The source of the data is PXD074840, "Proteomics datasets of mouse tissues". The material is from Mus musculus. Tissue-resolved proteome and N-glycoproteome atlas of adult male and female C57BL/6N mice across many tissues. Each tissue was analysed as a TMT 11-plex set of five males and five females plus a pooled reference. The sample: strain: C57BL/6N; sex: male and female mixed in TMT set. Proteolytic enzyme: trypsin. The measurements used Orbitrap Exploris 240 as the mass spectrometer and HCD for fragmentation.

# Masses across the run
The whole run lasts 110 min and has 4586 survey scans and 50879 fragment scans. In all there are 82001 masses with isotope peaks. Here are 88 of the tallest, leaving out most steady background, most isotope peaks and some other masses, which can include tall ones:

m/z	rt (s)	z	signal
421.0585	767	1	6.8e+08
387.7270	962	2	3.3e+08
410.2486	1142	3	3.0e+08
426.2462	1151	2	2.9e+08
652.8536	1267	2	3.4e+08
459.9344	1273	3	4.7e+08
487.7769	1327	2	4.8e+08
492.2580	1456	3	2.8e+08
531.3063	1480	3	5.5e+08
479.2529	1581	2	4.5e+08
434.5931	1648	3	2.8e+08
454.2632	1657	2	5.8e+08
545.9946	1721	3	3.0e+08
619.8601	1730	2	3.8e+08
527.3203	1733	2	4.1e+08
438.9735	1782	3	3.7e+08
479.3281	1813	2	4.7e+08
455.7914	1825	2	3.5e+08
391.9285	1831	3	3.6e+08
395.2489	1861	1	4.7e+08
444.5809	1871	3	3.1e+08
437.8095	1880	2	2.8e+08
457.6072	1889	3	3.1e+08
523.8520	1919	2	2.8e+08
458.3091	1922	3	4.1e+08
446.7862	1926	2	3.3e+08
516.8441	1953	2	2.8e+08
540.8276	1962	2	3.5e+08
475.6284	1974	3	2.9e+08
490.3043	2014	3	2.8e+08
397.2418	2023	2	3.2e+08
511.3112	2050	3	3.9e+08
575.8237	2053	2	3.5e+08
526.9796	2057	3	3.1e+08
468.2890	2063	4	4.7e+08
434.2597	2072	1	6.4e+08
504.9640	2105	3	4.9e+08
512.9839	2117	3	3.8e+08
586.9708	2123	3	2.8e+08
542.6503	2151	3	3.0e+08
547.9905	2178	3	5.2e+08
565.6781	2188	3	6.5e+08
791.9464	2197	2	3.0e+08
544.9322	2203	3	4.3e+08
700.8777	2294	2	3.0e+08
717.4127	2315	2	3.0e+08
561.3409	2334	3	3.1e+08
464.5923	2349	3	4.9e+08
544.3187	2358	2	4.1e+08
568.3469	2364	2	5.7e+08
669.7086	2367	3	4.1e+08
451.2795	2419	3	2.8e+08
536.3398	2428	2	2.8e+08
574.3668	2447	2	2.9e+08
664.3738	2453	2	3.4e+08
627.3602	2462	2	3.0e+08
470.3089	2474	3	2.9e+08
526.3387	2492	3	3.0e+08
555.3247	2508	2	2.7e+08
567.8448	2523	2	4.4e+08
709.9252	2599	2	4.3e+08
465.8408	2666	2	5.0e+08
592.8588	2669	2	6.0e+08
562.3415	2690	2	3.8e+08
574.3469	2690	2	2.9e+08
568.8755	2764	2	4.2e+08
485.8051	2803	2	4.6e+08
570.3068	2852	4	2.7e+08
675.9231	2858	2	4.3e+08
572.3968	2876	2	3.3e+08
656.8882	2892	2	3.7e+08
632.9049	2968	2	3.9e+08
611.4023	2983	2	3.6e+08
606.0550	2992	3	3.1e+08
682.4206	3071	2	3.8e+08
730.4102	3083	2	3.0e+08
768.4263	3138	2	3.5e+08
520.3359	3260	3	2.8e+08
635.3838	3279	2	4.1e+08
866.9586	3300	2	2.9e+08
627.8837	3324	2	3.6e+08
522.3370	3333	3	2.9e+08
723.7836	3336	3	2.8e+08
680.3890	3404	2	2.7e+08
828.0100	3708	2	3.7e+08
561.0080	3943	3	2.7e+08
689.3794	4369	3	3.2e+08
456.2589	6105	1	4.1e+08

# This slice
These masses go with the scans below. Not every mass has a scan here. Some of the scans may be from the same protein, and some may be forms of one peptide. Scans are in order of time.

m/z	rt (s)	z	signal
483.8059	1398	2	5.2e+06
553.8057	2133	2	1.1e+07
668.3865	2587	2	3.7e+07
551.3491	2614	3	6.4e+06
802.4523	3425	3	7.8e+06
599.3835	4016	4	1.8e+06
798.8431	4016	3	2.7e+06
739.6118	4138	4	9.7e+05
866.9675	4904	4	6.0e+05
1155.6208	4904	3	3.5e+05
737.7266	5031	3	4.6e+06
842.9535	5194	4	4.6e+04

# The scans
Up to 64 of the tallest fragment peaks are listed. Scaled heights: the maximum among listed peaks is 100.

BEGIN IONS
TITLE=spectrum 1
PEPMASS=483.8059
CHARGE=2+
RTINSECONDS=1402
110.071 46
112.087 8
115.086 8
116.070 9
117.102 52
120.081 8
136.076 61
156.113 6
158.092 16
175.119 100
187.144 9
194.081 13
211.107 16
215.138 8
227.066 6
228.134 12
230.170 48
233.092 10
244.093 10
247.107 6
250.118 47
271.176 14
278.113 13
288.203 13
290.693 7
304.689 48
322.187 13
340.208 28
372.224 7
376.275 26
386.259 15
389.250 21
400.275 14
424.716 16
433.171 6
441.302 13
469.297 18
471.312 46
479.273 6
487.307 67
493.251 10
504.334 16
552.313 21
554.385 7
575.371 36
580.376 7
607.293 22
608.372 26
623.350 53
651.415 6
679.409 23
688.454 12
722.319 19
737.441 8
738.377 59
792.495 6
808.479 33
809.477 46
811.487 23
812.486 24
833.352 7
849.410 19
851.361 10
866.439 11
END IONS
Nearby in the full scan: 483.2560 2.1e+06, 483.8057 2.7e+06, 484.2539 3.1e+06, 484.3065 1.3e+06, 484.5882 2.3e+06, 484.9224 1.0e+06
Top candidate: [TMT6plex]-GLAHAIR
Estimated probability: 98%
Explained peaks:
175.12,y1
288.20,y2
400.28,b2
471.31,b3
608.37,b4
304.69,b4²⁺
679.41,b5
340.21,b5²⁺
792.50,b6
158.09,y1-NH3
271.18,y2-NH3
479.27,y4-NH3
580.38,a4
651.42,a5
322.19,LAH internal
110.07,imm. H
112.09,imm. R-NH3
230.17,intact tag

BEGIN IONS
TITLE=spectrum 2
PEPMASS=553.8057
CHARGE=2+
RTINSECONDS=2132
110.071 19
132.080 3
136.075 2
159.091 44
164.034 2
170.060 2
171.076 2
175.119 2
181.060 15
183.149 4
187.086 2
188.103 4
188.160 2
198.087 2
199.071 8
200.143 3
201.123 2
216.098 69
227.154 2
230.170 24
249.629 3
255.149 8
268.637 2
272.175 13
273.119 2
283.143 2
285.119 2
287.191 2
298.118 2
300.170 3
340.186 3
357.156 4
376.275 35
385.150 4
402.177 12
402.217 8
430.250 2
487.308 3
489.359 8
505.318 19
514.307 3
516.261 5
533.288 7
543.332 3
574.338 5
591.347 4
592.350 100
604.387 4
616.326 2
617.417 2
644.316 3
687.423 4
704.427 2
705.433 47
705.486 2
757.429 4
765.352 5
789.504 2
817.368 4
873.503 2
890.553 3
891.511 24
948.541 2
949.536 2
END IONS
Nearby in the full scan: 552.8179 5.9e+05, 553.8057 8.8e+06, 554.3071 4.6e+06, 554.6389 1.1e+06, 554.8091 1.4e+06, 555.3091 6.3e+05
Top candidate: SQWLSEK[TMT6plex]
Estimated probability: 99%
Explained peaks:
376.28,y1
505.32,y2
592.35,y3
705.43,y4
891.51,y5
216.10,b2
402.18,b3
487.31,y2-H2O
574.34,y3-H2O
687.42,y4-H2O
873.50,y5-H2O
198.09,b2-H2O
199.07,b2-NH3
385.15,b3-NH3
188.10,a2
201.12,LS internal
272.18,WL-CO internal
300.17,WL internal
159.09,imm. W
230.17,intact tag

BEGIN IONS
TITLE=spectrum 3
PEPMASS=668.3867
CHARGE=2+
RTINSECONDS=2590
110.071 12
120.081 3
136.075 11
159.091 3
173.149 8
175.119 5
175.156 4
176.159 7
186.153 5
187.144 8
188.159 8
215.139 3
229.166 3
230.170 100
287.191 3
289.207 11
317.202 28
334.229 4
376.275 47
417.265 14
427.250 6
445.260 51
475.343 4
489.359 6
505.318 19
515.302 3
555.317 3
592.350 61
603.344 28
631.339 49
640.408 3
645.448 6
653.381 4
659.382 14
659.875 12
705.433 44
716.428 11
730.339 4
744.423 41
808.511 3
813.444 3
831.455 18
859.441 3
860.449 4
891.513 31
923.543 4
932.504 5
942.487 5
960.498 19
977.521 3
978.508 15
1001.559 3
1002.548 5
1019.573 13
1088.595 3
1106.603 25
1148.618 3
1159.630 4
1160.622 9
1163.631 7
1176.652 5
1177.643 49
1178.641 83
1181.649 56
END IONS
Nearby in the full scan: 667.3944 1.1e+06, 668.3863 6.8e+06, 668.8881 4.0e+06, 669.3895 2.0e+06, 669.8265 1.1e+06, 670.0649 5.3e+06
Relative to scan 2, this peptide measures about 229.16 Da heavier. Recurring here: that scan's y1, y2, y3, y4 and y5. Moved by the same mass: that scan's b2 to 445.26, b3 to 631.34.
Top candidate: [TMT6plex]-SQWLSEK[TMT6plex]
Estimated probability: 99%
Explained peaks:
376.28,y1
505.32,y2
592.35,y3
705.43,y4
891.51,y5
1019.57,y6
317.20,b1
445.26,b2
631.34,b3
744.42,b4
831.46,b5
960.50,b6
1001.56,y6-H2O
1002.55,y6-NH3
427.25,b2-H2O
813.44,b5-H2O
942.49,b6-H2O
289.21,a1
417.27,a2
603.34,a3
716.43,a4
932.50,a6
659.38,p-H2O²⁺
659.88,p-NH3²⁺
159.09,imm. W
230.17,intact tag

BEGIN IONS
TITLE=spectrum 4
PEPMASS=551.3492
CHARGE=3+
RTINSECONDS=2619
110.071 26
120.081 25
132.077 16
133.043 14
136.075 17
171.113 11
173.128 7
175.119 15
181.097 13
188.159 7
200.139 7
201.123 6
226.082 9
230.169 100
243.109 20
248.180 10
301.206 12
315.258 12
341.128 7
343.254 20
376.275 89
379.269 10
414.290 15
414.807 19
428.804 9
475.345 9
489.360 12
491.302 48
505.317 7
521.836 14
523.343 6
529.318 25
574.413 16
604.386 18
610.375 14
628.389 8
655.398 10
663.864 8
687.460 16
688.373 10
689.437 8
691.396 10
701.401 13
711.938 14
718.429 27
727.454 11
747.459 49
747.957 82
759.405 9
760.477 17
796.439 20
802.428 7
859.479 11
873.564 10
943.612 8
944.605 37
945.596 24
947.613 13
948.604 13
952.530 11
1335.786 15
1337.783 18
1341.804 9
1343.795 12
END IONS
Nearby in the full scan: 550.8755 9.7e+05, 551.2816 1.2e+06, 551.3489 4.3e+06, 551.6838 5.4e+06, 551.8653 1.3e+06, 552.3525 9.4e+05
Top candidate: [TMT6plex]-LK[TMT6plex]GVGESFK[TMT6plex]
Estimated probability: 99%
Explained peaks:
376.28,y1
523.34,y2
610.38,y3
796.44,y5
952.53,y7
655.40,y8²⁺
343.25,b1
379.27,b3²⁺
428.80,b4²⁺
521.84,b6²⁺
315.26,a1
120.08,imm. F
230.17,intact tag

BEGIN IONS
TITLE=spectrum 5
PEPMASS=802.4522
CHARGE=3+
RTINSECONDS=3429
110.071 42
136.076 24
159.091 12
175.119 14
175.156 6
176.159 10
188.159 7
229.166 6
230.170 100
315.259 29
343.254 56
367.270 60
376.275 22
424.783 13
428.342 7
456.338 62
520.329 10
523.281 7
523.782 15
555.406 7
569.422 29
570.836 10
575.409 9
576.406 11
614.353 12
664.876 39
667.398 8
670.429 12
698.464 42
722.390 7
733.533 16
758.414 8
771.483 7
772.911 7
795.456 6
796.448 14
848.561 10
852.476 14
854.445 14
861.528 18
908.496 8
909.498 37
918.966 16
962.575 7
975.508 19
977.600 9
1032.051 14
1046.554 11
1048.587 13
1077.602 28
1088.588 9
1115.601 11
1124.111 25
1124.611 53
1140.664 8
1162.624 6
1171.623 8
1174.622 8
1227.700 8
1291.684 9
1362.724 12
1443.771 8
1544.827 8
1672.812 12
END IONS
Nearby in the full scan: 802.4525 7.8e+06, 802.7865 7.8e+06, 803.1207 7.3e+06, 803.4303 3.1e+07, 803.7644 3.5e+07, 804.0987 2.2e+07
Top candidate: [TMT6plex]-LLLEYTDTSYEDK[TMT6plex]K[TMT6plex]
Estimated probability: 99%
Explained peaks:
376.28,y1
733.53,y2
367.27,y2²⁺
848.56,y3
424.78,y3²⁺
977.60,y4
1140.66,y5
570.84,y5²⁺
1227.70,y6
614.35,y6²⁺
664.88,y7²⁺
1443.77,y8
722.39,y8²⁺
1544.83,y9
772.91,y9²⁺
854.45,y10²⁺
918.97,y11²⁺
975.51,y12²⁺
1032.05,y13²⁺
343.25,b1
456.34,b2
569.42,b3
698.46,b4
861.53,b5
962.58,b6
1077.60,b7
1672.81,b12
315.26,a1
428.34,a2
796.45,p-H2O³⁺
136.08,imm. Y
230.17,intact tag
Likely co-fragmented peptide: [TMT6plex]-IIVDTYGGWGAHGGGAFSGK[TMT6plex], 3+, precursor 803.43. Ions: y3 520.33, b3 555.41, y4 667.40, b4 670.43, b5 771.48, y6 795.46, y7 852.48, y8 909.50, y9 1046.55, b8 1048.59, y11 1174.62, b10 1291.68, b11 1362.72

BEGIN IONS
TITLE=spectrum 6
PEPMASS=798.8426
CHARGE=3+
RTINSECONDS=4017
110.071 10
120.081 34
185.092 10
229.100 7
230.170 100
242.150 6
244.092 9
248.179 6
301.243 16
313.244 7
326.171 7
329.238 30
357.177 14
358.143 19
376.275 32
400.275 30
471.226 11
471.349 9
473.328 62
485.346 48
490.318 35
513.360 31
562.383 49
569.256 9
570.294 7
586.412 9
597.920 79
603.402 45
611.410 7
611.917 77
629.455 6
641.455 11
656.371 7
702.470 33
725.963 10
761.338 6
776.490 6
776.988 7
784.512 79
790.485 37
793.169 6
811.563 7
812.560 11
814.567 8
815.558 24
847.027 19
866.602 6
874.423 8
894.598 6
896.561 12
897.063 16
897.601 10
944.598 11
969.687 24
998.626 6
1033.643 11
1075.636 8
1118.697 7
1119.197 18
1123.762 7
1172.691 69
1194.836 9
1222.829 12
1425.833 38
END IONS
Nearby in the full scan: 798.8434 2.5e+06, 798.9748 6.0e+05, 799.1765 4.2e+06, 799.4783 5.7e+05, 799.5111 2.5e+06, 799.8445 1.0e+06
Top candidate: [TMT6plex]-VAIVK[TMT6plex]PGVPMEIVLNK[TMT6plex]
Estimated probability: 99%
Explained peaks:
376.28,y1
490.32,y2
603.40,y3
702.47,y4
815.56,y5
944.60,y6
1075.64,y7
1172.69,y8
1425.83,y11
1033.64,y15²⁺
329.24,b1
400.28,b2
513.36,b3
969.69,b5
485.35,b5²⁺
1123.76,b7
562.38,b7²⁺
1222.83,b8
611.92,b8²⁺
725.96,b10²⁺
790.49,b11²⁺
847.03,b12²⁺
896.56,b13²⁺
301.24,a1
1194.84,a8
793.17,p-NH3³⁺
229.10,PM internal
358.14,PME internal
471.23,PMEI internal
570.29,PMEIV internal
611.41,VK[TMT6plex]PG internal
641.46,AIVK[TMT6plex] internal
230.17,intact tag
897.06,b13²⁺ iso1

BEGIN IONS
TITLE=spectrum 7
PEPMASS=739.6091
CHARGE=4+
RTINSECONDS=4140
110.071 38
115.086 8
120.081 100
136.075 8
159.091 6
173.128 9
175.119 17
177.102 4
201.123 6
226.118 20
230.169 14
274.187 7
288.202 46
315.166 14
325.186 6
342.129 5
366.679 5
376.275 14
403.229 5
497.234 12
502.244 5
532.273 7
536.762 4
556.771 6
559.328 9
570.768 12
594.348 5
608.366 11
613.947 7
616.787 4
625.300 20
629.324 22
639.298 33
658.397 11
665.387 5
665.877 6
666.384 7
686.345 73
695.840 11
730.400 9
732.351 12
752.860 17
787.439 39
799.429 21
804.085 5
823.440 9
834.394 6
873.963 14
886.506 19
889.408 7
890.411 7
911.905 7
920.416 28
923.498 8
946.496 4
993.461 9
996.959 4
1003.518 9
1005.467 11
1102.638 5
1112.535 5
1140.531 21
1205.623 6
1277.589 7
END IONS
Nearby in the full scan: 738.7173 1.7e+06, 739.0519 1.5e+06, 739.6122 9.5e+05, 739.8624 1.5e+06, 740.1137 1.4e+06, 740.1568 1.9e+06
Top candidate: [TMT6plex]-YSHDFNFHINYGDLGFLGPEDLR
Estimated probability: 99%
Explained peaks:
175.12,y1
288.20,y2
403.23,y3
532.27,y4
629.32,y5
315.17,y5²⁺
686.35,y6
799.43,y7
946.50,y8
1003.52,y9
1112.54,y19²⁺
732.35,b4
366.68,b4²⁺
993.46,b6
497.23,b6²⁺
1140.53,b7
570.77,b7²⁺
1277.59,b8
639.30,b8²⁺
695.84,b9²⁺
752.86,b10²⁺
502.24,b10³⁺
834.39,b11²⁺
920.42,b13²⁺
613.95,b13³⁺
1005.47,b15²⁺
911.91,b13-NH3²⁺
996.96,b15-NH3²⁺
342.13,PED internal
110.07,imm. H
120.08,imm. F
136.08,imm. Y
230.17,intact tag
Likely co-fragmented peptide: [TMT6plex]-ETVVEVPQVTWEDIGGLEDVK[TMT6plex]R, 4+, precursor 739.91. Ions: b3 559.33, b4 658.40, b5 787.44, b6 886.51, y8 1102.64

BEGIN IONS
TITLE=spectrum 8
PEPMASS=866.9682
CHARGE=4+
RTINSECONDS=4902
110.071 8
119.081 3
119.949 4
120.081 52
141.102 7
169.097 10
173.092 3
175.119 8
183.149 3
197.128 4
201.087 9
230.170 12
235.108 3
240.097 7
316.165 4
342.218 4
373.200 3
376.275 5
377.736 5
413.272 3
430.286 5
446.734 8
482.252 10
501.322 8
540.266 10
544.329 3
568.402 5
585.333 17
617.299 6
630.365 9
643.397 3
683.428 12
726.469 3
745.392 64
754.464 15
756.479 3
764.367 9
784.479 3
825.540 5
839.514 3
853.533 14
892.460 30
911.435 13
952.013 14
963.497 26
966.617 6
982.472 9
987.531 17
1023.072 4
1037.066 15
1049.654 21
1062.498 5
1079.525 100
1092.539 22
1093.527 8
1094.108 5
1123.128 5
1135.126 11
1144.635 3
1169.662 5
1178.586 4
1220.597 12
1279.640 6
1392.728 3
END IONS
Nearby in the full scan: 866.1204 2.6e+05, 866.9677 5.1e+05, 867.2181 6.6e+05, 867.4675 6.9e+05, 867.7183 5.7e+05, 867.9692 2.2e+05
Top candidate: [TMT6plex]-SLAEDFAEQPIK[TMT6plex]DAVITVPAFFNQAER
Estimated probability: 99%
Explained peaks:
175.12,y1
617.30,y5
764.37,y6
911.44,y7
982.47,y8
1079.53,y9
540.27,y9²⁺
1178.59,y10
1279.64,y11
1392.73,y12
1123.13,y18²⁺
430.29,b2
501.32,b3
630.37,b4
745.39,b5
892.46,b6
963.50,b7
1092.54,b8
1220.60,b9
952.01,b13²⁺
987.53,b14²⁺
1037.07,b15²⁺
1062.50,y9-NH3
1135.13,b17-H2O²⁺
141.10,PA-CO internal
169.10,PA internal
173.09,AE-CO internal
197.13,VP internal
201.09,AE internal
316.17,PAF internal
413.27,VITV internal
544.33,K[TMT6plex]DA internal
568.40,PIK[TMT6plex] internal
643.40,K[TMT6plex]DAV internal
683.43,PIK[TMT6plex]D internal
754.46,PIK[TMT6plex]DA internal
853.53,PIK[TMT6plex]DAV internal
120.08,imm. F
230.17,intact tag

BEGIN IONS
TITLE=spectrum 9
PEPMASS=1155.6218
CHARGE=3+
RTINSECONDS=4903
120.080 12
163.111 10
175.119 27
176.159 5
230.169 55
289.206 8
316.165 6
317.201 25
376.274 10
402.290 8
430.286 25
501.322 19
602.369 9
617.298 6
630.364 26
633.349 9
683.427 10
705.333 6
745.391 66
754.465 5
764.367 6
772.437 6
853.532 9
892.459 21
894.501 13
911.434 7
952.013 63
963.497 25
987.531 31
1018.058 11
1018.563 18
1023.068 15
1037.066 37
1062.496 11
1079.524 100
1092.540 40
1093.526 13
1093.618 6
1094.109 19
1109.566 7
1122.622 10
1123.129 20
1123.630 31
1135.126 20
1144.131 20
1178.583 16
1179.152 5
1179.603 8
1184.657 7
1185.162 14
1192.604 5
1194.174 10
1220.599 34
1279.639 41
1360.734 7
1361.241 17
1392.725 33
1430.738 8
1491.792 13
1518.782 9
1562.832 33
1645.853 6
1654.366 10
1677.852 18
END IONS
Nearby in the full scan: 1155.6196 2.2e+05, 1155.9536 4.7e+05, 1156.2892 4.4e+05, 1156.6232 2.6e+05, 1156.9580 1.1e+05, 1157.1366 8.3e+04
Same neutral mass as scan 8, at another charge and at about the same time. Recurring here: scan 8's y5, y6, y7, y9, y10, y11, y12 and y18²⁺.
Top candidate: [TMT6plex]-SLAEDFAEQPIK[TMT6plex]DAVITVPAFFNQAER
Estimated probability: 99%
Explained peaks:
175.12,y1
617.30,y5
764.37,y6
911.43,y7
1079.52,y9
1178.58,y10
1279.64,y11
1392.73,y12
1491.79,y13
1562.83,y14
1677.85,y15
1018.06,y16²⁺
1123.13,y18²⁺
1360.73,y22²⁺
317.20,b1
430.29,b2
501.32,b3
630.36,b4
745.39,b5
892.46,b6
963.50,b7
1092.54,b8
1220.60,b9
1430.74,b11
894.50,b12²⁺
952.01,b13²⁺
987.53,b14²⁺
1037.07,b15²⁺
1144.13,b17²⁺
1062.50,y9-NH3
1135.13,b17-H2O²⁺
1184.66,b18-H2O²⁺
1185.16,b18-NH3²⁺
289.21,a1
402.29,a2
602.37,a4
1192.60,a9
316.17,PAF internal
683.43,PIK[TMT6plex]D internal
705.33,PAFFNQ internal
754.47,PIK[TMT6plex]DA internal
853.53,PIK[TMT6plex]DAV internal
120.08,imm. F
230.17,intact tag
1018.56,y16²⁺ iso1
1123.63,y18²⁺ iso1
1361.24,y22²⁺ iso1

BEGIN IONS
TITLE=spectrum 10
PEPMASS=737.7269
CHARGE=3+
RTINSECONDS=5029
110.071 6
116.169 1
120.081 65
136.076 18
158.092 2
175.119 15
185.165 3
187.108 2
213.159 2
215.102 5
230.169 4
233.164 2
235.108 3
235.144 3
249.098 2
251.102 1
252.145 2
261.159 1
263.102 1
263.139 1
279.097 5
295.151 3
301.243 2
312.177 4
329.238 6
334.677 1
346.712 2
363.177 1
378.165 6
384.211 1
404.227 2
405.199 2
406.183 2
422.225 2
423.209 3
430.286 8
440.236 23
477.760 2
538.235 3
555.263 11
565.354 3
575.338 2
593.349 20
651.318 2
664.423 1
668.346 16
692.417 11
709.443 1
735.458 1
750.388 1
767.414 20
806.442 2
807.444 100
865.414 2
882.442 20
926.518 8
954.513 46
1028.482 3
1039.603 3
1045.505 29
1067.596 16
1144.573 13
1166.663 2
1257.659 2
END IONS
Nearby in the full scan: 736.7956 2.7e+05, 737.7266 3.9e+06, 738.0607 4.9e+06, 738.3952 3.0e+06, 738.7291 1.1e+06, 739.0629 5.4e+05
Top candidate: [TMT6plex]-VTYVDFLVYDVLDQHR
Estimated probability: 99%
Explained peaks:
175.12,y1
312.18,y2
440.24,y3
555.26,y4
668.35,y5
334.68,y5²⁺
767.41,y6
384.21,y6²⁺
882.44,y7
1045.51,y8
1144.57,y9
1257.66,y10
329.24,b1
430.29,b2
593.35,b3
692.42,b4
807.44,b5
954.51,b6
1067.60,b7
1166.66,b8
158.09,y1-NH3
295.15,y2-NH3
422.23,y3-H2O
423.21,y3-NH3
538.24,y4-NH3
651.32,y5-NH3
750.39,y6-NH3
865.41,y7-NH3
1028.48,y8-NH3
575.34,b3-H2O
301.24,a1
565.35,a3
664.42,a4
926.52,a6
1039.60,a7
185.17,LV-CO internal
187.11,VD-CO internal
213.16,LV internal
215.10,VD internal
233.16,FL-CO internal
235.11,DF-CO internal
235.14,YV-CO internal
251.10,YD-CO internal
261.16,FL internal
263.10,DF internal
263.14,YV internal
279.10,YD internal
378.17,YVD internal
110.07,imm. H
120.08,imm. F
136.08,imm. Y
230.17,intact tag

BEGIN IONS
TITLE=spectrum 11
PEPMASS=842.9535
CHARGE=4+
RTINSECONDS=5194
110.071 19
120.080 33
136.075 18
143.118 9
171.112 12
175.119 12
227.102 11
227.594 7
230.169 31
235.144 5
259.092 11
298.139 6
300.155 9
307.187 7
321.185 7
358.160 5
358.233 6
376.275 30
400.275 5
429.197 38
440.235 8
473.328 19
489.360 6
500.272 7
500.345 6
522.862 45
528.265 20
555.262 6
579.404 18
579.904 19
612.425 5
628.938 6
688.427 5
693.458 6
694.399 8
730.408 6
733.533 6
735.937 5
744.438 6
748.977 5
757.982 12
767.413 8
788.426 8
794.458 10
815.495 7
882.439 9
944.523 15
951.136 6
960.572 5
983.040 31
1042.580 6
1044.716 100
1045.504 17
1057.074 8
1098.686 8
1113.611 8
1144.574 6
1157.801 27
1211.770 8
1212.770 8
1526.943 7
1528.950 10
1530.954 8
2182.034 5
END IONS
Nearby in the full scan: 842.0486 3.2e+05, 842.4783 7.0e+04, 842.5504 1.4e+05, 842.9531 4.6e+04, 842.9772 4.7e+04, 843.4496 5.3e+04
Relative to scan 10, the neutral mass is about 1157.63 Da heavier. The peaks in common include scan 10's y1, y3, y4, y6, y7, y8 and y9.
Top candidate: [TMT6plex]-QPWFAGNK[TMT6plex]VTYVDFLVYDVLDQHR
Estimated probability: 99%
Explained peaks:
175.12,y1
440.24,y3
555.26,y4
767.41,y6
882.44,y7
1045.50,y8
1144.57,y9
358.23,b1
788.43,b4
694.40,b8²⁺
794.46,b10²⁺
983.04,b13²⁺
110.07,imm. H
120.08,imm. F
136.08,imm. Y
230.17,intact tag

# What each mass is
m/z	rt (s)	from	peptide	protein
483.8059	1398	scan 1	[TMT6plex]-GLAHAIR	Gstm2 (or a close relative)
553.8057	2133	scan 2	SQWLSEK[TMT6plex]	Gstm2 (or a close relative)
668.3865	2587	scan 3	[TMT6plex]-SQWLSEK[TMT6plex]	Gstm2 (or a close relative)
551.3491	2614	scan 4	[TMT6plex]-LK[TMT6plex]GVGESFK[TMT6plex]	Hyou1
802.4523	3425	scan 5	[TMT6plex]-LLLEYTDTSYEDK[TMT6plex]K[TMT6plex]	Gstm2
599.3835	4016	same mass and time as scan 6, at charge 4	[TMT6plex]-VAIVK[TMT6plex]PGVPMEIVLNK[TMT6plex]	Hyou1
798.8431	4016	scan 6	[TMT6plex]-VAIVK[TMT6plex]PGVPMEIVLNK[TMT6plex]	Hyou1
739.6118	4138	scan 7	[TMT6plex]-YSHDFNFHINYGDLGFLGPEDLR	Hyou1
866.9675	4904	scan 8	[TMT6plex]-SLAEDFAEQPIK[TMT6plex]DAVITVPAFFNQAER	Hyou1
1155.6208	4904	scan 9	[TMT6plex]-SLAEDFAEQPIK[TMT6plex]DAVITVPAFFNQAER	Hyou1
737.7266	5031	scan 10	[TMT6plex]-VTYVDFLVYDVLDQHR	Gstm2
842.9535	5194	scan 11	[TMT6plex]-QPWFAGNK[TMT6plex]VTYVDFLVYDVLDQHR	Gstm2

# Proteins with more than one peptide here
- Scans 1, 2, 3, 5, 10 and 11: 5 peptides of Glutathione S-transferase Mu 2 (Gstm2, P15626). These scans cover residues 12-32, 44-50 and 145-168 of its 218 residues. 2 of the peptides could also come from a close relative.
- Scans 4, 6, 7, 8 and 9: 4 peptides of Hypoxia up-regulated protein 1 (Hyou1, Q9JKR6). These scans cover residues 47-62, 159-185, 487-509 and 521-529 of its 999 residues.